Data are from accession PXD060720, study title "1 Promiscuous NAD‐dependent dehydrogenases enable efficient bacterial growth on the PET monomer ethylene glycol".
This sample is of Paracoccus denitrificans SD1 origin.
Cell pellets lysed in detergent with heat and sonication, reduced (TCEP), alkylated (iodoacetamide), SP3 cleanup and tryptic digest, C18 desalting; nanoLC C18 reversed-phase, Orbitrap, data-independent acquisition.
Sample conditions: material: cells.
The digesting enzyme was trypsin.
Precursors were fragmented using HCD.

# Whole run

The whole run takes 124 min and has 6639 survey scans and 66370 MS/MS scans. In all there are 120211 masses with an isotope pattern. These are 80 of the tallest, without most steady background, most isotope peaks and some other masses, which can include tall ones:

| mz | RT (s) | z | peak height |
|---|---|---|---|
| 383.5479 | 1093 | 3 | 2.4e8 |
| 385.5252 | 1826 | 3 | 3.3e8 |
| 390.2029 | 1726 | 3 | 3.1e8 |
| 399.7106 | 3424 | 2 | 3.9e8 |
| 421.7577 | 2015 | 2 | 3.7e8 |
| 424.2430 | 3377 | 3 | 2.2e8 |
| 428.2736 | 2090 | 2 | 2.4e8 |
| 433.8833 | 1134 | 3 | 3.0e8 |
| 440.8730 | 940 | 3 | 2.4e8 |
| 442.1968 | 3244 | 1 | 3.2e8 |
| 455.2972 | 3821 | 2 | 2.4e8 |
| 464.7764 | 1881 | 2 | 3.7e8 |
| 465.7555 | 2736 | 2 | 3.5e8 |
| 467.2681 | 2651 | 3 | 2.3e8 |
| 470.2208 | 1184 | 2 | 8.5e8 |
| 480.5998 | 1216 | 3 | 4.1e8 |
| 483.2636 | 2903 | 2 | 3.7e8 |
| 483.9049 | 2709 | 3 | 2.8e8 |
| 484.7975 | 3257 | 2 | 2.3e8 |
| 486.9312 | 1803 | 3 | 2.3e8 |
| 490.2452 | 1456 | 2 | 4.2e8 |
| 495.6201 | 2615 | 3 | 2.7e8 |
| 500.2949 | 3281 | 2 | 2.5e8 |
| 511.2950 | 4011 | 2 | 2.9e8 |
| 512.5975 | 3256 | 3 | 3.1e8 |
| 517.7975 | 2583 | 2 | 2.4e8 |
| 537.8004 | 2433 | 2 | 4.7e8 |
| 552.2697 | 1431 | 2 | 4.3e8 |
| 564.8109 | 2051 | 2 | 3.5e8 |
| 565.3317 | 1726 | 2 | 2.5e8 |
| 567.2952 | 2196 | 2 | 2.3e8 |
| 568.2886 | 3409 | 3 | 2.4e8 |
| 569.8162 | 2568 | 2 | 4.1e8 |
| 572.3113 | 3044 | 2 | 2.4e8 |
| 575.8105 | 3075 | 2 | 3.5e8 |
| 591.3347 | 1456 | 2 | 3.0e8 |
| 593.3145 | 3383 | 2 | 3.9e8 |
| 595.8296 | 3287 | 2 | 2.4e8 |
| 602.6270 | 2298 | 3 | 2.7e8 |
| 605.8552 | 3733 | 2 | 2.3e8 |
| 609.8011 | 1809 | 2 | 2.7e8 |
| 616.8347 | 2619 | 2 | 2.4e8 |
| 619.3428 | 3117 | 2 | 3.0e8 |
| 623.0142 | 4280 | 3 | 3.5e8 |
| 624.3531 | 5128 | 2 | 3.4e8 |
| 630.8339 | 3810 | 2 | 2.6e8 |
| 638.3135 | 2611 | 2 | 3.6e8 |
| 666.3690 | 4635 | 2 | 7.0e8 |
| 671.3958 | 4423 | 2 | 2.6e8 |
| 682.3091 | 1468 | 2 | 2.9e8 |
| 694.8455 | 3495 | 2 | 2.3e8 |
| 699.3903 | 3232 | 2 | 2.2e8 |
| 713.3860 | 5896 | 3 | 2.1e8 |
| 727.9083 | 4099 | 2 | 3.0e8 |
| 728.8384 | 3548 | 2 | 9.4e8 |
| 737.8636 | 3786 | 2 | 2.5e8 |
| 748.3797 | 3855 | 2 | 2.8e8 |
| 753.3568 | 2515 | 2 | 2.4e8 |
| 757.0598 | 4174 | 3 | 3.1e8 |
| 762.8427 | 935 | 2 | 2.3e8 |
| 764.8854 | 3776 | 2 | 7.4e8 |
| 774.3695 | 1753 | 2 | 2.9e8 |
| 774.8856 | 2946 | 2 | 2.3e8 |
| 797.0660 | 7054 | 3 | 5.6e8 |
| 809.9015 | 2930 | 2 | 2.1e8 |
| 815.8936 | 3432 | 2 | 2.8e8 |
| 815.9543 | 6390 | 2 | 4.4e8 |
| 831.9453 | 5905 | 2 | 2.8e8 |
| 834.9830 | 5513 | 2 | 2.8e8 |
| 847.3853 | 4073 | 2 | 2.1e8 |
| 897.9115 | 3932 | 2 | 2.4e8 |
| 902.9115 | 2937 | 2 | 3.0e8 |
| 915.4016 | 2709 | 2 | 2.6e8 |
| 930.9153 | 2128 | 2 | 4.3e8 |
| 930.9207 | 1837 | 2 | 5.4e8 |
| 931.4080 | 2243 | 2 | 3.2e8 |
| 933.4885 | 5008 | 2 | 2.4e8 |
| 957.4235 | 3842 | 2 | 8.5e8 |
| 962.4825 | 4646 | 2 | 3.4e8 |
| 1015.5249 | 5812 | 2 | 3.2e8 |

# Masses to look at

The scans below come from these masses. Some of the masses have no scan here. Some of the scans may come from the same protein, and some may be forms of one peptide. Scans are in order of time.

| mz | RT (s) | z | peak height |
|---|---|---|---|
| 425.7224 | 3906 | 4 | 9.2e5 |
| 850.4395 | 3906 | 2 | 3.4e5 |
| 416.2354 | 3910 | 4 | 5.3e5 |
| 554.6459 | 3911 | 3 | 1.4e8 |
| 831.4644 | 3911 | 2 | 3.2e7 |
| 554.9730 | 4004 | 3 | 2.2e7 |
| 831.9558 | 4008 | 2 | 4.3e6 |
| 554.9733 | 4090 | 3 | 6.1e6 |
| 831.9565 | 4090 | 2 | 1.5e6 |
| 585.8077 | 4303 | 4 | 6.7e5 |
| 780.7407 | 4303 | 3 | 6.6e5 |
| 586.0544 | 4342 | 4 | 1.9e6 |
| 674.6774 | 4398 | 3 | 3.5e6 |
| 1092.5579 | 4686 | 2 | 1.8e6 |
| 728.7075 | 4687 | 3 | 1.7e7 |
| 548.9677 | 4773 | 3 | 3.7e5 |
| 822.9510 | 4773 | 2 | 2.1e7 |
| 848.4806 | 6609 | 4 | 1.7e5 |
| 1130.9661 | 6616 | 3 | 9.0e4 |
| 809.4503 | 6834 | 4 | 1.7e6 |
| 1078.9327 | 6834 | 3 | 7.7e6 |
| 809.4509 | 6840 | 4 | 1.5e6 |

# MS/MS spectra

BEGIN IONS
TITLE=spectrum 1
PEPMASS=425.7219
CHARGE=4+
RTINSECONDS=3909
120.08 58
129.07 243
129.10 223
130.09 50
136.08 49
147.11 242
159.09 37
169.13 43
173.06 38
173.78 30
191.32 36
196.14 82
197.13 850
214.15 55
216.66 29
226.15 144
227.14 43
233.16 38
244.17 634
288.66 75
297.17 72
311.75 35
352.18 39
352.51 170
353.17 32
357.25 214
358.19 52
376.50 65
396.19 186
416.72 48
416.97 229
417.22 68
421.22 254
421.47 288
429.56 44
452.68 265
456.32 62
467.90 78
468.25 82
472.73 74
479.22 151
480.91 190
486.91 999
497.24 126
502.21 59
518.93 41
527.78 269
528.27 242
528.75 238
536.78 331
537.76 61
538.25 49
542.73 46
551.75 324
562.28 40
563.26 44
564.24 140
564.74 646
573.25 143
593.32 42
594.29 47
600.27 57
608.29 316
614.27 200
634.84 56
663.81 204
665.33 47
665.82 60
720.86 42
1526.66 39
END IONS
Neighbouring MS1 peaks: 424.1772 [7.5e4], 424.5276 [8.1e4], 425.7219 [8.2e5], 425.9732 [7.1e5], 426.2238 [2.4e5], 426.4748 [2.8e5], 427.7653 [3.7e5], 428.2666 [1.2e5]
Candidate: QIGDTIHINDVVLPK with a calcium ion in place of two protons (+37.947 Da) (unlocalised), probability 0.90
Source protein: Large ribosomal subunit protein bL25 (rplY, A1B9E9)
Peak annotations: 129.10: y1-H2O; 130.09: y1-NH3; 147.11: y1; 173.06: internal-GD; 214.15: a2; 226.15: y2-H2O; 227.14: y2-NH3; 244.17: y2; 357.25: y3; 358.19: y9^3; 396.19: b4-H2O; 421.22: prec-H2O^4; 421.47: prec-NH3^4; 429.56: y11^3; 456.32: y4; 467.90: y12^3; 468.25: y8^2; 486.91: y13^3; 497.24: b5-H2O; 527.78: y9-H2O^2; 528.27: y9-NH3^2; 536.78: y9^2; 564.24: b10-H2O^2; 564.74: b10-NH3^2; 573.25: b10^2; 593.32: y10^2; 614.27: b11-NH3^2; 634.84: y11-H2O^2; 663.81: b12-NH3^2; 720.86: y13-H2O^2

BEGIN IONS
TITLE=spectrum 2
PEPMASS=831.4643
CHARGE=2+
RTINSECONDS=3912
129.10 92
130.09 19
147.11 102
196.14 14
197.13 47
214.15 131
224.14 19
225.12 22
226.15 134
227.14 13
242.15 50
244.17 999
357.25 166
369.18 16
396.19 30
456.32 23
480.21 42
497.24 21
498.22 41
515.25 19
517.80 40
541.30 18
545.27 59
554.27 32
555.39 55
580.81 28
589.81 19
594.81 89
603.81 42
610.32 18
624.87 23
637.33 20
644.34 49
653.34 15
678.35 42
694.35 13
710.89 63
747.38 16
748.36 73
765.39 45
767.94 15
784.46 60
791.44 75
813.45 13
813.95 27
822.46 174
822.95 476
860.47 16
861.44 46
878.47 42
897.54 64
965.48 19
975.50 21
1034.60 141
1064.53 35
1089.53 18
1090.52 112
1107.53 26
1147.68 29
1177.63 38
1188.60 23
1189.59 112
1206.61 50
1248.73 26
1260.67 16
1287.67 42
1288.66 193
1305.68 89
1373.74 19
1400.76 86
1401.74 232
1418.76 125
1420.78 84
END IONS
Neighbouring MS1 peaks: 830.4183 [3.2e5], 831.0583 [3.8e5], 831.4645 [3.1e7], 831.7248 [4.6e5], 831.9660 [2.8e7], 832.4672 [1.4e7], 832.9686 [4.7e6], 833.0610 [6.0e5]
Compared with scan 1, this peptide measures about 37.94 Da lighter. Shared peaks include that scan's y1, y2, y3 and y4. Shifted by that mass, divided by the ion's charge: scan 1's b10^2 to 554.27, y9^2 to 517.80.
Candidate: QIGDTIHINDVVLPK, probability 0.99
Source protein: Large ribosomal subunit protein bL25 (rplY, A1B9E9)
Peak annotations: 129.10: y1-H2O; 130.09: y1-NH3; 147.11: y1; 214.15: a2; 224.14: b2-H2O; 225.12: b2-NH3; 226.15: y2-H2O; 227.14: y2-NH3; 242.15: b2; 244.17: y2; 357.25: y3; 396.19: b4-H2O; 456.32: y4; 497.24: b5-H2O; 498.22: b5-NH3; 515.25: b5; 517.80: y9^2; 545.27: b10-H2O^2; 554.27: b10^2; 555.39: y5; 594.81: b11-H2O^2; 603.81: b11^2; 610.32: b6-H2O; 624.87: y11^2; 644.34: b12-H2O^2; 653.34: b12^2; 710.89: y13^2; 747.38: b7-H2O; 748.36: b7-NH3; 765.39: b7; 784.46: y7; 822.46: prec-H2O^2; 822.95: prec-NH3^2; 860.47: b8-H2O; 861.44: b8-NH3; 878.47: b8; 897.54: y8; 975.50: b9-NH3; 1034.60: y9; 1089.53: b10-H2O; 1090.52: b10-NH3; 1147.68: y10; 1188.60: b11-H2O; 1189.59: b11-NH3; 1206.61: b11; 1248.73: y11; 1287.67: b12-H2O; 1288.66: b12-NH3; 1305.68: b12; 1400.76: b13-H2O; 1401.74: b13-NH3; 1418.76: b13; 1420.78: y13

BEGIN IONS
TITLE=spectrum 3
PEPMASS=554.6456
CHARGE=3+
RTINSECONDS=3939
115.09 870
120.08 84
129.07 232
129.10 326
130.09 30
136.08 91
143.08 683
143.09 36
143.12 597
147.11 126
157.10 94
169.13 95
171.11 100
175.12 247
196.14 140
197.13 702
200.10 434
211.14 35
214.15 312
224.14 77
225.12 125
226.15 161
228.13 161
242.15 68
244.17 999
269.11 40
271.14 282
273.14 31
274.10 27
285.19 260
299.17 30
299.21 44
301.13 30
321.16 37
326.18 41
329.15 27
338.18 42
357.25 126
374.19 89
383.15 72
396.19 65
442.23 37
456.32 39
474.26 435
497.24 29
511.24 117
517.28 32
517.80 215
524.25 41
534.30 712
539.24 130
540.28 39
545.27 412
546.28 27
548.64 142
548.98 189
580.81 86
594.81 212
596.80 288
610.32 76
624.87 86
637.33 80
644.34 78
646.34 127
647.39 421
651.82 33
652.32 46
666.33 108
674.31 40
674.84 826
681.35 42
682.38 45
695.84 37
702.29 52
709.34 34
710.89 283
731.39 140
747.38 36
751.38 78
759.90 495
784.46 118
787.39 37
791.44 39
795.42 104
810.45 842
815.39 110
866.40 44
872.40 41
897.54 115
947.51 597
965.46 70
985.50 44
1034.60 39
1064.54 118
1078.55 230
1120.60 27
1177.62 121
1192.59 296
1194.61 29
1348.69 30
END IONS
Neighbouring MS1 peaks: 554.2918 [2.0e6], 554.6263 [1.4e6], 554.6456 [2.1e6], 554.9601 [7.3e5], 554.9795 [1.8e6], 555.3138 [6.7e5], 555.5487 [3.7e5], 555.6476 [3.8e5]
Same neutral mass as scan 2, at another charge and at about the same time. Recurring here: scan 2's y3, y4, y7, y8, y9, y9^2, y11^2 and y13^2.
Candidate: QIGDTIHINDVVLPK, probability 0.99
Source protein: Large ribosomal subunit protein bL25 (rplY, A1B9E9)
Peak annotations: 129.10: y1-H2O; 130.09: y1-NH3; 147.11: y1; 214.15: a2; 224.14: b2-H2O; 225.12: b2-NH3; 226.15: y2-H2O; 242.15: b2; 244.17: y2; 274.10: internal-GDT; 299.17: b3; 357.25: y3; 374.19: b7-H2O^2; 396.19: b4-H2O; 442.23: internal-INDV; 456.32: y4; 497.24: b5-H2O; 517.80: y9^2; 545.27: b10-H2O^2; 548.64: prec-H2O^3; 548.98: prec-H2O^3 M+1; 594.81: b11-H2O^2; 610.32: b6-H2O; 624.87: y11^2; 644.34: b12-H2O^2; 682.38: y12^2; 710.89: y13^2; 747.38: b7-H2O; 784.46: y7; 897.54: y8; 1034.60: y9
Likely also present: AAGIGVNMHYLPVYR/3 at m/z 554.29, with 143.08: b2; 175.12: y1; 200.10: b3; 338.18: y2; 534.30: y4; 647.39: y5; 810.45: y6; 947.51: y7; 1078.55: y8; 1192.59: y9; 1348.69: y11

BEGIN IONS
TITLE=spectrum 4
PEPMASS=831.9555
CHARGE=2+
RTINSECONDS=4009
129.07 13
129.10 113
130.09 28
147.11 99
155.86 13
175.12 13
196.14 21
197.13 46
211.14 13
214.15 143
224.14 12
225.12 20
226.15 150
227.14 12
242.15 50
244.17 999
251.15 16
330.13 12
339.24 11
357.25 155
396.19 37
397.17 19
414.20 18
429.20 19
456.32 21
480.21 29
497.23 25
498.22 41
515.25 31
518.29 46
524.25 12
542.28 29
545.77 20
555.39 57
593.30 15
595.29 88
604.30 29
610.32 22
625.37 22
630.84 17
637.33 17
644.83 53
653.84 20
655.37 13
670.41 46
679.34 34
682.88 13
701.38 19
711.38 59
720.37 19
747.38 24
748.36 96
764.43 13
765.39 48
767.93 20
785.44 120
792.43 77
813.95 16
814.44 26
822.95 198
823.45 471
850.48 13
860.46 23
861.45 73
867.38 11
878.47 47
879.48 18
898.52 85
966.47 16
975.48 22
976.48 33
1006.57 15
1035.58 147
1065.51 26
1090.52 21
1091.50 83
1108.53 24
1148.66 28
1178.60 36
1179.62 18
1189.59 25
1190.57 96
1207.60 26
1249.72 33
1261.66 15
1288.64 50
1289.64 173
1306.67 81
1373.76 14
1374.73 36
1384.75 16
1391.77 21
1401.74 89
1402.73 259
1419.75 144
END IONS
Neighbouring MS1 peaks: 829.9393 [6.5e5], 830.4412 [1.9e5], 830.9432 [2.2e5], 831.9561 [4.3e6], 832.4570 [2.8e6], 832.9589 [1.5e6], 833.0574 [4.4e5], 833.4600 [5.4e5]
Relative to scan 3, this peptide measures about 0.98 Da heavier. Recurring here: that scan's b2, y1, y2, y3 and y4. Shifted by that mass, divided by the ion's charge: that scan's y7 to 785.44, y8 to 898.52, y9 to 1035.58, y9^2 to 518.29, y11^2 to 625.37.
Candidate: QIGDTIHIN[+0.9840]DVVLPK, probability 0.99
Source protein: Large ribosomal subunit protein bL25 (rplY, A1B9E9)
Peak annotations: 129.10: y1-H2O; 130.09: y1-NH3; 147.11: y1; 211.14: internal-LP; 214.15: a2; 224.14: b2-H2O; 225.12: b2-NH3; 226.15: y2-H2O; 227.14: y2-NH3; 242.15: b2; 244.17: y2; 251.15: internal-IH; 330.13: internal-N[+0.9840]DV; 339.24: y3-H2O; 357.25: y3; 396.19: b4-H2O; 397.17: b4-NH3; 414.20: b4; 429.20: internal-N[+0.9840]DVV; 456.32: y4; 497.23: b5-H2O; 498.22: b5-NH3; 515.25: b5; 518.29: y9^2; 545.77: b10-H2O^2; 555.39: y5; 595.29: b11-H2O^2; 604.30: b11^2; 610.32: b6-H2O; 625.37: y11^2; 644.83: b12-H2O^2; 653.84: b12^2; 670.41: y6; 682.88: y12^2; 701.38: b13-H2O^2; 711.38: y13^2; 747.38: b7-H2O; 748.36: b7-NH3; 765.39: b7; 767.93: y14^2; 785.44: y7; 822.95: prec-H2O^2; 823.45: prec-NH3^2; 860.46: b8-H2O; 861.45: b8-NH3; 878.47: b8; 898.52: y8; 975.48: b9-H2O; 976.48: b9-NH3; 1035.58: y9; 1090.52: b10-H2O; 1091.50: b10-NH3; 1108.53: b10; 1148.66: y10; 1189.59: b11-H2O; 1190.57: b11-NH3; 1207.60: b11; 1249.72: y11; 1288.64: b12-H2O; 1289.64: b12-NH3; 1306.67: b12; 1401.74: b13-H2O; 1402.73: b13-NH3; 1419.75: b13

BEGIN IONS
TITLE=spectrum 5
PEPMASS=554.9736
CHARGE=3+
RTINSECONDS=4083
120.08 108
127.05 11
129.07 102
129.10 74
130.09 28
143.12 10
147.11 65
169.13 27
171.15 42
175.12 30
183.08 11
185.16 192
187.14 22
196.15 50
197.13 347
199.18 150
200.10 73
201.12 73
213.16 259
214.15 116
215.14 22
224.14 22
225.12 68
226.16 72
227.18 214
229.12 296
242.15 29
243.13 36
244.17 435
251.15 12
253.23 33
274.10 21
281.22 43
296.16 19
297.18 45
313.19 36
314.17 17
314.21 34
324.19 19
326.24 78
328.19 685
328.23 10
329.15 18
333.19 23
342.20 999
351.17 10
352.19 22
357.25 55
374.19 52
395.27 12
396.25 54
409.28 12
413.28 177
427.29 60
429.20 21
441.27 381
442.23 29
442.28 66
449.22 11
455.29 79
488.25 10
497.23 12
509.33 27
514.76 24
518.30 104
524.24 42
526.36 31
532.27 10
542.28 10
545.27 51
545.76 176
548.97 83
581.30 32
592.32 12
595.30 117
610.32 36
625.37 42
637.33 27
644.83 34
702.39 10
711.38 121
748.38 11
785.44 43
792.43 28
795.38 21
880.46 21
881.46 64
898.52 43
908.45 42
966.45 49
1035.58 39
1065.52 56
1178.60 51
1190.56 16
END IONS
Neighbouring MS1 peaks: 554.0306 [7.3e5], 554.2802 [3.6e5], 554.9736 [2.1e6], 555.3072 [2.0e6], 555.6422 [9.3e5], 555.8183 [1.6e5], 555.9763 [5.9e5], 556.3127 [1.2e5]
Same neutral mass as scan 4, in a different charge state. Recurring here: that scan's y2, y3, y7, y8, y9, y9^2, y11^2 and y13^2.
Candidate: QIGDTIHIN[+0.9840]DVVLPK, probability 0.95
Source protein: Large ribosomal subunit protein bL25 (rplY, A1B9E9)
Peak annotations: 129.10: y1-H2O; 130.09: y1-NH3; 147.11: y1; 214.15: a2; 224.14: b2-H2O; 225.12: b2-NH3; 226.16: y2-H2O; 242.15: b2; 244.17: y2; 274.10: internal-GDT; 314.17: internal-DVV; 352.19: internal-TIH; 357.25: y3; 374.19: b7-H2O^2; 409.28: internal-VVLP; 429.20: internal-N[+0.9840]DVV; 488.25: b9-H2O^2; 497.23: b5-H2O; 518.30: y9^2; 545.76: b10-H2O^2; 548.97: prec-H2O^3; 595.30: b11-H2O^2; 610.32: b6-H2O; 625.37: y11^2; 644.83: b12-H2O^2; 702.39: y13-H2O^2; 711.38: y13^2; 785.44: y7; 898.52: y8; 1035.58: y9; 1190.56: b11-NH3

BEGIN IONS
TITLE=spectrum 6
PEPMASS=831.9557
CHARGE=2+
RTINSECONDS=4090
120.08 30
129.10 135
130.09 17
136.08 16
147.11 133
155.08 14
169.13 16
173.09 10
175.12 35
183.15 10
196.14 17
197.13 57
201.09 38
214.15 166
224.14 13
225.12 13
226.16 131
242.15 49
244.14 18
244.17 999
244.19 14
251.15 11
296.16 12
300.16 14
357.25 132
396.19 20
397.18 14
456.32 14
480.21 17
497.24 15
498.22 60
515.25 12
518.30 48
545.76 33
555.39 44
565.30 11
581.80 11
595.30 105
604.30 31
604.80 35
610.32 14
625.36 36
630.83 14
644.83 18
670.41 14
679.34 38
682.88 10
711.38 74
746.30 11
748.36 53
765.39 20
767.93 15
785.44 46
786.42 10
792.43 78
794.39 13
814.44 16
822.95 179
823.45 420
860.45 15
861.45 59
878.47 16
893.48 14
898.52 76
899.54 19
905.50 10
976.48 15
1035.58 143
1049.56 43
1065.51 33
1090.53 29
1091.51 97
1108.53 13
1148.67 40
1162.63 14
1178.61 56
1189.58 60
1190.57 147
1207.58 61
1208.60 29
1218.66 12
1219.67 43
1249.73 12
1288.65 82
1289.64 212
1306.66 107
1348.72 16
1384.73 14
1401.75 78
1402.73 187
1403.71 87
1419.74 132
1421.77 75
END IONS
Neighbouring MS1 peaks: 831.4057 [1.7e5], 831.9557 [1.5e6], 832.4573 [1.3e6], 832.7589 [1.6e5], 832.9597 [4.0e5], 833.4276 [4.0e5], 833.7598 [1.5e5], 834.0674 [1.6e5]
The same precursor as scan 4. Shared peaks include scan 4's y9, y9^2, y10, y11, y11^2, y12^2, y13^2 and y14^2.
Candidate: QIGDTIHIN[+0.9840]DVVLPK, probability 0.99
Source protein: Large ribosomal subunit protein bL25 (rplY, A1B9E9)
Peak annotations: 129.10: y1-H2O; 130.09: y1-NH3; 147.11: y1; 214.15: a2; 224.14: b2-H2O; 225.12: b2-NH3; 226.16: y2-H2O; 242.15: b2; 244.17: y2; 251.15: internal-IH; 357.25: y3; 396.19: b4-H2O; 397.18: b4-NH3; 456.32: y4; 497.24: b5-H2O; 498.22: b5-NH3; 515.25: b5; 518.30: y9^2; 545.76: b10-H2O^2; 555.39: y5; 595.30: b11-H2O^2; 604.30: b11^2; 604.80: b11^2 M+1; 610.32: b6-H2O; 625.36: y11^2; 644.83: b12-H2O^2; 670.41: y6; 682.88: y12^2; 711.38: y13^2; 748.36: b7-NH3; 765.39: b7; 767.93: y14^2; 785.44: y7; 822.95: prec-H2O^2; 823.45: prec-NH3^2; 860.45: b8-H2O; 861.45: b8-NH3; 878.47: b8; 898.52: y8; 976.48: b9-NH3; 1035.58: y9; 1090.53: b10-H2O; 1091.51: b10-NH3; 1108.53: b10; 1148.67: y10; 1189.58: b11-H2O; 1190.57: b11-NH3; 1207.58: b11; 1249.73: y11; 1288.65: b12-H2O; 1289.64: b12-NH3; 1306.66: b12; 1401.75: b13-H2O; 1402.73: b13-NH3; 1419.74: b13; 1421.77: y13

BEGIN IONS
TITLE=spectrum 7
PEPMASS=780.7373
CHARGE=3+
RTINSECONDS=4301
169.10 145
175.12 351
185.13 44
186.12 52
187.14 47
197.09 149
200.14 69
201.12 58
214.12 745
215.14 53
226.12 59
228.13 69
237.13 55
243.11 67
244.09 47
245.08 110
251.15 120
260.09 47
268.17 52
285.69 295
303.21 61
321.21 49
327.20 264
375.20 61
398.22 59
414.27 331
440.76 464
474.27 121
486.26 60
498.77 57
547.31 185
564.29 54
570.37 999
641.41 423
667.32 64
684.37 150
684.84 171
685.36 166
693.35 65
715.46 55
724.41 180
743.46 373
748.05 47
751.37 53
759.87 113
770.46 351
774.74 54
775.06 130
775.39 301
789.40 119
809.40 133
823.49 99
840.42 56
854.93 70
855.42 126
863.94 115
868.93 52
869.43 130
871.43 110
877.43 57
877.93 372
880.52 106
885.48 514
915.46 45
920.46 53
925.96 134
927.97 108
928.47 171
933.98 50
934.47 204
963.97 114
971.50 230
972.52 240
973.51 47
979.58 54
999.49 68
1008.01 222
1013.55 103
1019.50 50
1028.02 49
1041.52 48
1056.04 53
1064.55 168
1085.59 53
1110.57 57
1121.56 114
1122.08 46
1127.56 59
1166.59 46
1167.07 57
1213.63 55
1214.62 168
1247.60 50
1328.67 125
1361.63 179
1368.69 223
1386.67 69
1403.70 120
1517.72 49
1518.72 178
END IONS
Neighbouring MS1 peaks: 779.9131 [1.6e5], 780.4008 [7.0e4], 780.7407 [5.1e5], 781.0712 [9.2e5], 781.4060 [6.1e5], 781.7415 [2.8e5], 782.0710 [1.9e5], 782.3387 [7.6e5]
Candidate: VNLFIHVNFENQDEAPGLKR, probability 0.99
Source protein: Large ribosomal subunit protein bL25 (rplY, A1B9E9)
Peak annotations: 169.10: internal-AP; 175.12: y1; 186.12: a2; 197.09: b2-NH3; 200.14: y3-NH3^2; 214.12: b2; 226.12: internal-APG; 228.13: internal-NL; 237.13: internal-HV; 243.11: internal-NQ; 244.09: internal-EN; 245.08: internal-DE; 251.15: internal-IH; 268.17: internal-PGL; 285.69: y5^2; 303.21: y2; 321.21: y6^2; 327.20: b3; 375.20: internal-NLF; 398.22: internal-FIH; 474.27: b4; 498.77: y9-NH3^2; 564.29: y10^2; 570.37: y5; 641.41: y6; 693.35: y12-H2O^2; 724.41: b6; 770.46: y7; 774.74: prec-H2O^3; 775.06: prec-NH3^3; 775.39: prec-NH3^3 M+1; 823.49: b7; 868.93: y15-NH3^2; 877.43: y15^2; 885.48: y8; 933.98: y16^2; 1013.55: y9; 1019.50: b18^2; 1110.57: y10-NH3; 1127.56: y10; 1213.63: b10; 1386.67: y12-NH3; 1403.70: y12; 1517.72: y13

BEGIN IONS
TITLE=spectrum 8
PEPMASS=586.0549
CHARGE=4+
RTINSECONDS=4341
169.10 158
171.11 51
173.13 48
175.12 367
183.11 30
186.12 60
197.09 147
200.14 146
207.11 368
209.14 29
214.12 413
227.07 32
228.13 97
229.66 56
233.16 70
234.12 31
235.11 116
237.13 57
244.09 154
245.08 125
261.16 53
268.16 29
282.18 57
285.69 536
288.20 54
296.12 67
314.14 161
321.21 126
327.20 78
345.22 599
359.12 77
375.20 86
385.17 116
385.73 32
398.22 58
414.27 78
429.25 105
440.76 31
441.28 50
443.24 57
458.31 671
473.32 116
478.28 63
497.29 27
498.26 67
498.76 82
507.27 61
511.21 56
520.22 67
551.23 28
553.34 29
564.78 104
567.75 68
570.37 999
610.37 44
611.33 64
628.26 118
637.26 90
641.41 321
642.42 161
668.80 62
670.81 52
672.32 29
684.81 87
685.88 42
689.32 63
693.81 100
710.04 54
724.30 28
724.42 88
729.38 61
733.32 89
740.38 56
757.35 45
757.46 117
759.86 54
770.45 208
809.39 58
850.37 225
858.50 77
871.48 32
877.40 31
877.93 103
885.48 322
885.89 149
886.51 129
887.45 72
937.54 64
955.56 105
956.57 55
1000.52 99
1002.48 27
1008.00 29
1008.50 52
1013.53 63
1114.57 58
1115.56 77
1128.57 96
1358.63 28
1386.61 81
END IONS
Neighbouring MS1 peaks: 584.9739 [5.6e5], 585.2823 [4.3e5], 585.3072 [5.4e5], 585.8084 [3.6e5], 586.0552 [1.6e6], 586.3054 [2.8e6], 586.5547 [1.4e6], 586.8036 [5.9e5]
Compared with scan 7, this peptide measures about 1.00 Da heavier. The peaks in common include that scan's y1, y5, y5^2, y6, y6^2, y7, y8 and y9. Moved by the same mass, divided by the ion's charge: that scan's y10 to 1128.57, y10^2 to 564.78, y15^2 to 877.93.
Candidate: VNLFIHVNFEN[+0.9840]QDEAPGLKR, probability 0.98
Source protein: Large ribosomal subunit protein bL25 (rplY, A1B9E9)
Peak annotations: 169.10: internal-AP; 171.11: internal-GL; 175.12: y1; 186.12: a2; 197.09: b2-NH3; 200.14: y3-NH3^2; 209.14: internal-HV-CO; 214.12: b2; 227.07: internal-EN[+0.9840]-H2O; 228.13: internal-NL; 233.16: internal-LF-CO; 237.13: internal-HV; 244.09: internal-N[+0.9840]Q; 245.08: internal-EN[+0.9840]; 261.16: internal-LF; 268.16: internal-PGL; 285.69: y5^2; 321.21: y6^2; 327.20: b3; 359.12: internal-N[+0.9840]QD; 375.20: internal-NLF; 385.73: y7^2; 398.22: internal-FIH; 443.24: y8^2; 473.32: y4; 497.29: internal-FIHV; 498.76: y9-NH3^2; 507.27: y9^2; 553.34: y5-NH3; 564.78: y10^2; 570.37: y5; 641.41: y6; 710.04: y18^3; 724.42: b6; 759.86: y13^2; 770.45: y7; 809.39: y14^2; 877.40: b15-H2O^2; 877.93: y15^2; 885.48: y8; 937.54: b8; 1008.00: y17^2; 1008.50: y17^2 M+1; 1013.53: y9; 1128.57: y10

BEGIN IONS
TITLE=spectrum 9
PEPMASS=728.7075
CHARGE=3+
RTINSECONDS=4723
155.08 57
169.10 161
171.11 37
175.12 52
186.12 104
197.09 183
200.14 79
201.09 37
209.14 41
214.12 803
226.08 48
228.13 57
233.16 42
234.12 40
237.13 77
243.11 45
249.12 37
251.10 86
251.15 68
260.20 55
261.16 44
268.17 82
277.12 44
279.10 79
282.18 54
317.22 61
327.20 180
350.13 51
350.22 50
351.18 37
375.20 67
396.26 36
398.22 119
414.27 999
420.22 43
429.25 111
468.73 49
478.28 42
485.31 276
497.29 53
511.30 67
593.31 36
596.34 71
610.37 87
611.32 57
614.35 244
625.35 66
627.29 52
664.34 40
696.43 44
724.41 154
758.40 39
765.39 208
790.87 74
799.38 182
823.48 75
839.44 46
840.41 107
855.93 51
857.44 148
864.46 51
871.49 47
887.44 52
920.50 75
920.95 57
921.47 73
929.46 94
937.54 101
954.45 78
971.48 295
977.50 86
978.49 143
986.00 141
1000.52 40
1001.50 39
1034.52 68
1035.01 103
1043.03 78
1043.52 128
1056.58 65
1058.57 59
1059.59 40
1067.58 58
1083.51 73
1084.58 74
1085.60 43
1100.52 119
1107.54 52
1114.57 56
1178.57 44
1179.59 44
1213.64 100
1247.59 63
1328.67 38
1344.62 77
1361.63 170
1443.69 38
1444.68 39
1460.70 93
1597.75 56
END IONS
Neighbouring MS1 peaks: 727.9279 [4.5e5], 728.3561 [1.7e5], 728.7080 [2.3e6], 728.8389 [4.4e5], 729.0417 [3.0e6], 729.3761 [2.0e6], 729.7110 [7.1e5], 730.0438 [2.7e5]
Against scan 7, the neutral mass is about 156.09 Da lighter. Shared peaks include scan 7's b2, b3, b6, b7 and b10. Moved by the same mass, divided by the ion's charge: scan 7's y6 to 485.31 (y5 here), y10 to 971.48 (y9 here), y12 to 1247.59 (y11 here), y13 to 1361.63 (y12 here), y15^2 to 799.38 (y14^2 here).
Candidate: VNLFIHVNFENQDEAPGLK, probability 0.99
Source protein: Large ribosomal subunit protein bL25 (rplY, A1B9E9)
Peak annotations: 155.08: internal-PG; 169.10: internal-AP; 171.11: internal-GL; 186.12: a2; 197.09: b2-NH3; 200.14: internal-NL-CO; 201.09: internal-EA; 209.14: internal-HV-CO; 214.12: b2; 228.13: internal-NL; 233.16: internal-LF-CO; 237.13: internal-HV; 243.11: internal-NQ; 249.12: internal-FE-CO; 251.15: internal-IH; 260.20: y2; 261.16: internal-LF; 268.17: internal-PGL; 277.12: internal-FE; 317.22: y3; 327.20: b3; 350.22: internal-IHV; 351.18: internal-HVN; 375.20: internal-NLF; 396.26: y4-H2O; 398.22: internal-FIH; 414.27: y4; 420.22: y8-H2O^2; 485.31: y5; 497.29: internal-FIHV; 511.30: internal-LFIH; 596.34: y6-H2O; 614.35: y6; 664.34: b11^2; 724.41: b6; 790.87: y14-NH3^2; 799.38: y14^2; 823.48: b7; 840.41: y8-NH3; 855.93: y15^2; 857.44: y8; 920.50: b8-NH3; 920.95: y16-NH3^2; 929.46: y16^2; 954.45: y9-NH3; 971.48: y9; 986.00: y17^2; 1034.52: y18-NH3^2; 1035.01: y18-NH3^2 M+1; 1043.03: y18^2; 1043.52: y18^2 M+1; 1100.52: y10; 1213.64: b10; 1247.59: y11; 1344.62: y12-NH3; 1361.63: y12; 1460.70: y13; 1597.75: y14

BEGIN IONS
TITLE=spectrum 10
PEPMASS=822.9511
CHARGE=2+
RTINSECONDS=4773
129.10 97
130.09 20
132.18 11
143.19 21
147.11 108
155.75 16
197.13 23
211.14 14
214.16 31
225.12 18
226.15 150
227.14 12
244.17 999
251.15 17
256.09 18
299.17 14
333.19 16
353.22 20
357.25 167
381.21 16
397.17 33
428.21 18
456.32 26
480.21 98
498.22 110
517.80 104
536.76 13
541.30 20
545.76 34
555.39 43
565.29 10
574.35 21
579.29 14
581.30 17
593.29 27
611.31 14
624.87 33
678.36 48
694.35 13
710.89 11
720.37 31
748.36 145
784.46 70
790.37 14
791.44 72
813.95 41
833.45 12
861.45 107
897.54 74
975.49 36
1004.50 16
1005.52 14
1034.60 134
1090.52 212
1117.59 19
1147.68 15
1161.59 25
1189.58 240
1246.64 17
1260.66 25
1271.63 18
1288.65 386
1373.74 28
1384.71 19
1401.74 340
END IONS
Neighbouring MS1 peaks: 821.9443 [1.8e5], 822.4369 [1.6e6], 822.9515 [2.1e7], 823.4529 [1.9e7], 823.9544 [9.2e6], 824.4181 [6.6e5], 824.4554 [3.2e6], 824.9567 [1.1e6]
Compared with scan 2, this peptide measures about 17.03 Da lighter. Shared peaks include scan 2's y5, y7, y8, y9, y9^2, y10, y11^2 and y13^2. Moved by the same mass, divided by the ion's charge: that scan's b2 to 225.12, b5 to 498.22, b7 to 748.36, b8 to 861.45, b10^2 to 545.76.
Candidate: [-17.0265]-QIGDTIHINDVVLPK, probability 0.99
Source protein: Large ribosomal subunit protein bL25 (rplY, A1B9E9)
Peak annotations: 129.10: y1-H2O; 130.09: y1-NH3; 147.11: y1; 197.13: a2; 211.14: internal-LP; 225.12: b2; 226.15: y2-H2O; 227.14: y2-NH3; 244.17: y2; 251.15: internal-IH; 357.25: y3; 397.17: b4; 428.21: internal-NDVV; 456.32: y4; 480.21: b5-H2O; 498.22: b5; 517.80: y9^2; 536.76: b10-H2O^2; 545.76: b10^2; 555.39: y5; 574.35: y10^2; 593.29: b6-H2O; 611.31: b6; 624.87: y11^2; 710.89: y13^2; 720.37: a7; 748.36: b7; 784.46: y7; 813.95: prec-H2O^2; 833.45: a8; 861.45: b8; 897.54: y8; 975.49: b9; 1034.60: y9; 1090.52: b10; 1147.68: y10; 1161.59: a11; 1189.58: b11; 1260.66: a12; 1271.63: b12-NH3; 1288.65: b12; 1373.74: a13; 1384.71: b13-NH3; 1401.74: b13

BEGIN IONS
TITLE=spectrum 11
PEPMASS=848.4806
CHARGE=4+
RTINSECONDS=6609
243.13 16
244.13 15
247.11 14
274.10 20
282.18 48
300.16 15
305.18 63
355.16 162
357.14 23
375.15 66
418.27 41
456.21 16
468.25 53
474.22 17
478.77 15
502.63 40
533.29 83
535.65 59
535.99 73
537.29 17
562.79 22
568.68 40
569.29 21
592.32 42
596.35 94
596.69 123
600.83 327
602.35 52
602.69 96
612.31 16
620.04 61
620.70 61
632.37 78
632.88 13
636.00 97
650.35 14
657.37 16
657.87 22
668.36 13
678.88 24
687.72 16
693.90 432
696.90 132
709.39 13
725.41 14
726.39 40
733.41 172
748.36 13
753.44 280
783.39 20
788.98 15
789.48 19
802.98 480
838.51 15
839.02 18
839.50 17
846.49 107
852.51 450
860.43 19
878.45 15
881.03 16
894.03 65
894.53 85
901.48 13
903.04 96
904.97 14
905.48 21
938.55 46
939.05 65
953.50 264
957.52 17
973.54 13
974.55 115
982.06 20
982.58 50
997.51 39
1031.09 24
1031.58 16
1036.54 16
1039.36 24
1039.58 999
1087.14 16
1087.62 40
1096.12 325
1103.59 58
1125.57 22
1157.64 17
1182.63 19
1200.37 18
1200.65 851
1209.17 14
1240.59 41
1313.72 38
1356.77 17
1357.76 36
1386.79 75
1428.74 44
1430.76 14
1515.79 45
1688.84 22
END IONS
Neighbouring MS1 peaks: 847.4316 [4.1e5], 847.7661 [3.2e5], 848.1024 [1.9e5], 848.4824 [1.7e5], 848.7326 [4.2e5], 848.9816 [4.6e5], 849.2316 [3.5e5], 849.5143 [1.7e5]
Candidate: RGGTLVVVRPEVELVVTASDIPEQITVDLTGK, probability 0.90
Source protein: Large ribosomal subunit protein bL25 (rplY, A1B9E9)
Peak annotations: 243.13: internal-EL; 274.10: internal-ASD; 305.18: y3; 355.16: internal-PEQ; 375.15: internal-TASD; 418.27: y4; 468.25: internal-IPEQ; 478.77: y9-H2O^2; 502.63: b14^3; 533.29: y5; 535.65: b15^3; 535.99: b15^3 M+1; 568.68: b16^3; 569.29: internal-PEQIT; 592.32: y11-NH3^2; 600.83: y11^2; 602.35: b17^3; 657.37: y12^2; 657.87: y12^2 M+1; 668.36: internal-PEQITV; 696.90: b13^2; 733.41: y7; 753.44: b14^2; 802.98: b15^2; 846.49: y8; 852.51: b16^2; 894.03: b17-H2O^2; 894.53: b17-NH3^2; 903.04: b17^2; 938.55: b18^2; 939.05: b18^2 M+1; 957.52: y9-NH3; 974.55: y9; 982.06: b19^2; 1039.58: b20^2; 1087.62: b21-NH3^2; 1096.12: b21^2; 1103.59: y10; 1182.63: y11-H2O; 1200.65: y11; 1209.17: b23^2; 1313.72: y12; 1428.74: y13; 1515.79: y14

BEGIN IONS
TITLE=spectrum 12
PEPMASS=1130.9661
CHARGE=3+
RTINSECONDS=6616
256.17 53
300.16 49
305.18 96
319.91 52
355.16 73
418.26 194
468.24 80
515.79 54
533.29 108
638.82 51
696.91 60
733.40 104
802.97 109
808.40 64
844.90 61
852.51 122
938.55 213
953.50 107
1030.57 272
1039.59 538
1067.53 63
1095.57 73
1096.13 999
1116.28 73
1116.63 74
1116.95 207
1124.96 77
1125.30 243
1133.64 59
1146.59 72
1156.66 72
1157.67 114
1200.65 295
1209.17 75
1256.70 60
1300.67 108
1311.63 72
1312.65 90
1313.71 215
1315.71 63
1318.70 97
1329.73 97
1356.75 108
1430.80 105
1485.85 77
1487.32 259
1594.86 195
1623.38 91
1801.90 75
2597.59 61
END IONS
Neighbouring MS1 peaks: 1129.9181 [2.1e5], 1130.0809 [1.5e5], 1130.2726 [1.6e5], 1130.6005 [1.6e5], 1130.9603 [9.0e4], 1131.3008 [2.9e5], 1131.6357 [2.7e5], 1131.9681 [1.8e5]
Same neutral mass as scan 11, at another charge and at about the same time. The peaks in common include scan 11's b21^2, b23^2, y3, y4, y5, y7, y11 and y12.
Candidate: RGGTLVVVRPEVELVVTASDIPEQITVDLTGK, probability 0.90
Source protein: Large ribosomal subunit protein bL25 (rplY, A1B9E9)
Peak annotations: 305.18: y3; 355.16: internal-PEQ; 418.26: y4; 468.24: internal-IPEQ; 533.29: y5; 696.91: b13^2; 733.40: y7; 802.97: b15^2; 852.51: b16^2; 938.55: b18^2; 1030.57: b20-H2O^2; 1039.59: b20^2; 1096.13: b21^2; 1124.96: prec-H2O^3; 1125.30: prec-NH3^3; 1200.65: y11; 1209.17: b23^2; 1313.71: y12; 1329.73: b25^2; 1487.32: b28^2

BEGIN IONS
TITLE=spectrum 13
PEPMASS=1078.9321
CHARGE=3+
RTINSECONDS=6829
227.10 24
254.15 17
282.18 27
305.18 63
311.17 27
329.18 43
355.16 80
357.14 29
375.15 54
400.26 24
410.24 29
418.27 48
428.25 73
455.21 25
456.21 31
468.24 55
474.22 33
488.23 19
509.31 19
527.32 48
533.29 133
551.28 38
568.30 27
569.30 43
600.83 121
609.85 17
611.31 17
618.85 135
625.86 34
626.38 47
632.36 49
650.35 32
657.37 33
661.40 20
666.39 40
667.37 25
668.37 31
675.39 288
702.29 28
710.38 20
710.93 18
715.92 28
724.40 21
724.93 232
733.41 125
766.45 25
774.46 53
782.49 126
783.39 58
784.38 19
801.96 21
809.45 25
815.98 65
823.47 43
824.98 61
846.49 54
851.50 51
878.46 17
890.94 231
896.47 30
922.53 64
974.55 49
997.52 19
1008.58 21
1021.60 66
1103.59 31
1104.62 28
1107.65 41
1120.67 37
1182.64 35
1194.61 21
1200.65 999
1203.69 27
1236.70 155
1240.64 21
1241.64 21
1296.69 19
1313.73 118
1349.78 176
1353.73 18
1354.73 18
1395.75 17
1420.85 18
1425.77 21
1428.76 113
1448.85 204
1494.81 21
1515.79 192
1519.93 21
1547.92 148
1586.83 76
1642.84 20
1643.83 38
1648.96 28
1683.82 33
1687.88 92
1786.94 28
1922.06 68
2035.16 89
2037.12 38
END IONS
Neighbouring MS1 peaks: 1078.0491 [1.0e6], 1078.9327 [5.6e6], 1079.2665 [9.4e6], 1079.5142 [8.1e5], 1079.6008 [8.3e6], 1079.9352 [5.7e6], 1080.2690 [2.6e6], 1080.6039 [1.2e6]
Relative to scan 12, the neutral mass is about 156.10 Da lighter. The peaks in common include that scan's y3, y4, y5, y7, y11 and y12. Moved by the same mass, divided by the ion's charge: that scan's b13^2 to 618.85 (b12^2 here), b15^2 to 724.93 (b14^2 here), b16^2 to 774.46 (b15^2 here).
Candidate: GGTLVVVRPEVELVVTASDIPEQITVDLTGK, probability 0.99
Source protein: Large ribosomal subunit protein bL25 (rplY, A1B9E9)
Peak annotations: 227.10: internal-PE; 305.18: y3; 311.17: b4-H2O; 329.18: b4; 355.16: internal-PEQ; 375.15: internal-TASD; 400.26: y4-H2O; 410.24: b5-H2O; 418.27: y4; 428.25: b5; 455.21: internal-PEVE; 468.24: internal-IPEQ; 509.31: b6-H2O; 527.32: b6; 533.29: y5; 568.30: internal-PEVEL; 569.30: internal-PEQIT; 600.83: y11^2; 609.85: b12-H2O^2; 618.85: b12^2; 632.36: y6; 657.37: y12^2; 666.39: b13-H2O^2; 668.37: internal-PEQITV; 675.39: b13^2; 715.92: b14-H2O^2; 724.93: b14^2; 733.41: y7; 774.46: b15^2; 782.49: b8; 815.98: b16-H2O^2; 824.98: b16^2; 846.49: y8; 851.50: b17-H2O^2; 974.55: y9; 1008.58: b10; 1103.59: y10; 1107.65: b11; 1182.64: y11-H2O; 1200.65: y11; 1236.70: b12; 1313.73: y12; 1349.78: b13; 1395.75: y26-NH3^2; 1420.85: a14; 1428.76: y13; 1448.85: b14; 1515.79: y14; 1519.93: a15; 1547.92: b15; 1586.83: y15; 1648.96: b16; 1687.88: y16; 1786.94: y17; 1922.06: b19

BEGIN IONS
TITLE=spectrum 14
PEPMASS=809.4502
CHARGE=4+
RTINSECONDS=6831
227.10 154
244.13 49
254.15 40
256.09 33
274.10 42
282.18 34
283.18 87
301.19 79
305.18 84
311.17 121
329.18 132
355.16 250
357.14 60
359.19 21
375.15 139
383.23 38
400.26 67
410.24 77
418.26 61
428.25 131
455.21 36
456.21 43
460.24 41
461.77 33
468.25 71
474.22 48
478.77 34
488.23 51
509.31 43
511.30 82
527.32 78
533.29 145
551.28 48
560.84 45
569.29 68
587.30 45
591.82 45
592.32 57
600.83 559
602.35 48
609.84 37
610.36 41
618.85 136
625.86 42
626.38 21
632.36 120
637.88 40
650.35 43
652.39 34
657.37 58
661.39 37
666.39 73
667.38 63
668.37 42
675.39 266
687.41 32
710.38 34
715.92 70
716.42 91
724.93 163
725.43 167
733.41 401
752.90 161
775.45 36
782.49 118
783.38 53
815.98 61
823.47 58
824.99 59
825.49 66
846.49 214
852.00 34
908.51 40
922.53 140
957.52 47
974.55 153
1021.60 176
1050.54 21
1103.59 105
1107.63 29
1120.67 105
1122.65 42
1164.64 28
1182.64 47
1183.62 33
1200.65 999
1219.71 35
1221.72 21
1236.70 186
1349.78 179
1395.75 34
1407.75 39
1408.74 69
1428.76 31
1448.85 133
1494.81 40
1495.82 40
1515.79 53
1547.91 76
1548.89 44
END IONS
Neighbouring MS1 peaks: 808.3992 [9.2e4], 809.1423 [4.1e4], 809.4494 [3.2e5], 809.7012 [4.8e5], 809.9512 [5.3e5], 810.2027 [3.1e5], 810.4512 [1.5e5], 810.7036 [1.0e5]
Same neutral mass as scan 13, in a different charge state and at about the same time. Shared peaks include scan 13's y8, y9, y10, y11, y11^2, y12^2, y13 and y14.
Candidate: GGTLVVVRPEVELVVTASDIPEQITVDLTGK, probability 0.99
Source protein: Large ribosomal subunit protein bL25 (rplY, A1B9E9)
Peak annotations: 227.10: internal-PE; 256.09: internal-ASD-H2O; 274.10: internal-ASD; 301.19: a4; 305.18: y3; 311.17: b4-H2O; 329.18: b4; 355.16: internal-PEQ; 359.19: internal-VTAS; 375.15: internal-TASD; 400.26: y4-H2O; 410.24: b5-H2O; 418.26: y4; 428.25: b5; 455.21: internal-PEVE; 468.25: internal-IPEQ; 478.77: y9-H2O^2; 509.31: b6-H2O; 527.32: b6; 533.29: y5; 569.29: internal-PEQIT; 591.82: y11-H2O^2; 592.32: y11-NH3^2; 600.83: y11^2; 609.84: b12-H2O^2; 618.85: b12^2; 626.38: b7; 632.36: y6; 657.37: y12^2; 666.39: b13-H2O^2; 675.39: b13^2; 715.92: b14-H2O^2; 716.42: b14-NH3^2; 724.93: b14^2; 725.43: b14^2 M+1; 733.41: y7; 782.49: b8; 815.98: b16-H2O^2; 824.99: b16^2; 825.49: b16^2 M+1; 846.49: y8; 957.52: y9-NH3; 974.55: y9; 1103.59: y10; 1182.64: y11-H2O; 1183.62: y11-NH3; 1200.65: y11; 1236.70: b12; 1349.78: b13; 1395.75: y26-NH3^2; 1428.76: y13; 1448.85: b14; 1515.79: y14; 1547.91: b15

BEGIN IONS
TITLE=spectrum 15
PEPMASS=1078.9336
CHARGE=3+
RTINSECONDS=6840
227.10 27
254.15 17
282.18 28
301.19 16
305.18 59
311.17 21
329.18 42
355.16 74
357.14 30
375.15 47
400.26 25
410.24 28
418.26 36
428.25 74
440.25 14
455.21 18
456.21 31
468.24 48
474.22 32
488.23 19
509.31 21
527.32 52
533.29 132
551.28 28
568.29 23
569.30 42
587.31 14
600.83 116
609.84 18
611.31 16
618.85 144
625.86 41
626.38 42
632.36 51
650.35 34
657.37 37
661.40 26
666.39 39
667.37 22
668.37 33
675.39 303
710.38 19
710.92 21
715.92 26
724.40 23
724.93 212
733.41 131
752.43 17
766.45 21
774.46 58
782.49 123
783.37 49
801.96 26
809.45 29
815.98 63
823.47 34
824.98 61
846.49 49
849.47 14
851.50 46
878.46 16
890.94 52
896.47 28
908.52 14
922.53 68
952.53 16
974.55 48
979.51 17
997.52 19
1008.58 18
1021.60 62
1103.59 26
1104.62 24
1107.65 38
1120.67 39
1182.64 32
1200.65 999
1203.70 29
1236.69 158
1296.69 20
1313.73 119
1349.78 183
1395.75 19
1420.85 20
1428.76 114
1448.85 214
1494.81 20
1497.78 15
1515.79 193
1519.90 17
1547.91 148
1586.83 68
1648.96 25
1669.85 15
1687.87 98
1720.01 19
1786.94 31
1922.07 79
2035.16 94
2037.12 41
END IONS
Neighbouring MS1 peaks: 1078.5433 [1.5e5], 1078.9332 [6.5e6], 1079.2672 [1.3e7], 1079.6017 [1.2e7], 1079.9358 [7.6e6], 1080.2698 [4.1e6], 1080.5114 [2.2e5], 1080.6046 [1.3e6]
The same precursor as scan 13 and at about the same time. The peaks in common include that scan's y11^2, y12, y12^2, y13, y14, y15, y16 and y17.
Candidate: GGTLVVVRPEVELVVTASDIPEQITVDLTGK, probability 0.99
Source protein: Large ribosomal subunit protein bL25 (rplY, A1B9E9)
Peak annotations: 227.10: internal-PE; 301.19: a4; 305.18: y3; 311.17: b4-H2O; 329.18: b4; 355.16: internal-PEQ; 375.15: internal-TASD; 400.26: y4-H2O; 410.24: b5-H2O; 418.26: y4; 428.25: b5; 455.21: internal-PEVE; 468.24: internal-IPEQ; 509.31: b6-H2O; 527.32: b6; 533.29: y5; 568.29: internal-PEVEL; 569.30: internal-PEQIT; 600.83: y11^2; 609.84: b12-H2O^2; 618.85: b12^2; 632.36: y6; 657.37: y12^2; 666.39: b13-H2O^2; 667.37: internal-PEVELV; 675.39: b13^2; 715.92: b14-H2O^2; 724.93: b14^2; 733.41: y7; 774.46: b15^2; 782.49: b8; 815.98: b16-H2O^2; 824.98: b16^2; 846.49: y8; 851.50: b17-H2O^2; 952.53: b19-H2O^2; 974.55: y9; 1008.58: b10; 1103.59: y10; 1107.65: b11; 1182.64: y11-H2O; 1200.65: y11; 1236.69: b12; 1313.73: y12; 1349.78: b13; 1395.75: y26-NH3^2; 1420.85: a14; 1428.76: y13; 1448.85: b14; 1497.78: y14-H2O; 1515.79: y14; 1547.91: b15; 1586.83: y15; 1648.96: b16; 1669.85: y16-H2O; 1687.87: y16; 1720.01: b17; 1786.94: y17; 1922.07: b19; 2035.16: b20

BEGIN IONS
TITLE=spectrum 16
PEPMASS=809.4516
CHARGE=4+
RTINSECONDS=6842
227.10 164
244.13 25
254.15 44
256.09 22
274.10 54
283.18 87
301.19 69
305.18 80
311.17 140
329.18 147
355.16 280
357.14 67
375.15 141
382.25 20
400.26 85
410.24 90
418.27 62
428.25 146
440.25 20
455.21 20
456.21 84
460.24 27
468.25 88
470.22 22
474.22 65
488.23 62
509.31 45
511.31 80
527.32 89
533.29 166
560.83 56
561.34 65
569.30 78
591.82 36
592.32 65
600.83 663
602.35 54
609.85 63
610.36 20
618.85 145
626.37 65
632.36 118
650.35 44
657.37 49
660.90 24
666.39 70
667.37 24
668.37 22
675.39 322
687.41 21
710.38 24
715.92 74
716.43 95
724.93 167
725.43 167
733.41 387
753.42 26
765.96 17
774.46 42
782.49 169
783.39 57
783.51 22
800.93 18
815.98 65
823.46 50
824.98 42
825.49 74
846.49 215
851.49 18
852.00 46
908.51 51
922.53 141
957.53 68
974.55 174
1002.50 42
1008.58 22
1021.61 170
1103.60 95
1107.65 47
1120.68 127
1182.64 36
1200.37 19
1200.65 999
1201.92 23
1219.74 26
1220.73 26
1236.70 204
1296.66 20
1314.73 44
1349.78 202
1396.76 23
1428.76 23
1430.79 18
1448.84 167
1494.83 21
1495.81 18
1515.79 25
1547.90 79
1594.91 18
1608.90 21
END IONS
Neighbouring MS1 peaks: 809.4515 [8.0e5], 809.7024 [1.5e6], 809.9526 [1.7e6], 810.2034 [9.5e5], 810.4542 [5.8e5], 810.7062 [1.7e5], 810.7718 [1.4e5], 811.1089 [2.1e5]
The same neutral mass as scan 15, at another charge and at about the same time. Shared peaks include that scan's y8, y9, y10, y11, y11^2, y12^2, y13 and y14.
Candidate: GGTLVVVRPEVELVVTASDIPEQITVDLTGK, probability 0.99
Source protein: Large ribosomal subunit protein bL25 (rplY, A1B9E9)
Peak annotations: 227.10: internal-PE; 256.09: internal-ASD-H2O; 274.10: internal-ASD; 301.19: a4; 305.18: y3; 311.17: b4-H2O; 329.18: b4; 355.16: internal-PEQ; 375.15: internal-TASD; 400.26: y4-H2O; 410.24: b5-H2O; 418.27: y4; 428.25: b5; 455.21: internal-PEVE; 468.25: internal-IPEQ; 509.31: b6-H2O; 527.32: b6; 533.29: y5; 569.30: internal-PEQIT; 591.82: y11-H2O^2; 592.32: y11-NH3^2; 600.83: y11^2; 609.85: b12-H2O^2; 618.85: b12^2; 632.36: y6; 657.37: y12^2; 666.39: b13-H2O^2; 675.39: b13^2; 715.92: b14-H2O^2; 716.43: b14-H2O^2 M+1; 724.93: b14^2; 725.43: b14^2 M+1; 733.41: y7; 774.46: b15^2; 782.49: b8; 815.98: b16-H2O^2; 824.98: b16^2; 825.49: b16^2 M+1; 846.49: y8; 851.49: b17-H2O^2; 957.53: y9-NH3; 974.55: y9; 1008.58: b10; 1103.60: y10; 1107.65: b11; 1182.64: y11-H2O; 1200.65: y11; 1236.70: b12; 1349.78: b13; 1428.76: y13; 1448.84: b14; 1515.79: y14; 1547.90: b15

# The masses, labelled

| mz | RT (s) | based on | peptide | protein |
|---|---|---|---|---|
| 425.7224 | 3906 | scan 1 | QIGDTIHINDVVLPK, carrying a calcium ion in place of two protons (+37.947 Da) at an undetermined site | rplY |
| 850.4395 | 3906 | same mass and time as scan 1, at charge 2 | QIGDTIHINDVVLPK with a calcium ion in place of two protons (+37.947 Da); the site is not settled | rplY |
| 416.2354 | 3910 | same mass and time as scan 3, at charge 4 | QIGDTIHINDVVLPK | rplY |
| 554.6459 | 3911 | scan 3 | QIGDTIHINDVVLPK | rplY |
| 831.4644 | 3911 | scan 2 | QIGDTIHINDVVLPK | rplY |
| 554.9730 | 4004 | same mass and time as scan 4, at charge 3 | QIGDTIHIN[+0.9840]DVVLPK | rplY |
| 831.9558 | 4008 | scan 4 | QIGDTIHIN[+0.9840]DVVLPK | rplY |
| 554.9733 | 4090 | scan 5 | QIGDTIHIN[+0.9840]DVVLPK | rplY |
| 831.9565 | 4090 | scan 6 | QIGDTIHIN[+0.9840]DVVLPK | rplY |
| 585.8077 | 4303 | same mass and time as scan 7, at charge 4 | VNLFIHVNFENQDEAPGLKR | rplY |
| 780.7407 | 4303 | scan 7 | VNLFIHVNFENQDEAPGLKR | rplY |
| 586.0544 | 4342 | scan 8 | VNLFIHVNFEN[+0.9840]QDEAPGLKR | rplY |
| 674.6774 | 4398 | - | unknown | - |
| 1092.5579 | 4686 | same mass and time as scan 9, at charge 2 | VNLFIHVNFENQDEAPGLK | rplY |
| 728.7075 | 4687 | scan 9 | VNLFIHVNFENQDEAPGLK | rplY |
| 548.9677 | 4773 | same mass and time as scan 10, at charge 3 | [-17.0265]-QIGDTIHINDVVLPK | rplY |
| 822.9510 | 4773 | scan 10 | [-17.0265]-QIGDTIHINDVVLPK | rplY |
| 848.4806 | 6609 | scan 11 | RGGTLVVVRPEVELVVTASDIPEQITVDLTGK | rplY |
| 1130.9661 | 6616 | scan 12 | RGGTLVVVRPEVELVVTASDIPEQITVDLTGK | rplY |
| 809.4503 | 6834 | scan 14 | GGTLVVVRPEVELVVTASDIPEQITVDLTGK | rplY |
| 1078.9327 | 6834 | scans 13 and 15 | GGTLVVVRPEVELVVTASDIPEQITVDLTGK | rplY |
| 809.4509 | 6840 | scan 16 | GGTLVVVRPEVELVVTASDIPEQITVDLTGK | rplY |

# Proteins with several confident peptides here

- Scans 1, 2, 3, 4, 5, 6, 7, 8, 9, 10, 11, 12, 13, 14, 15 and 16: 5 peptides of Large ribosomal subunit protein bL25 (rplY, A1B9E9). These scans cover residues 105-170 of its 208 residues.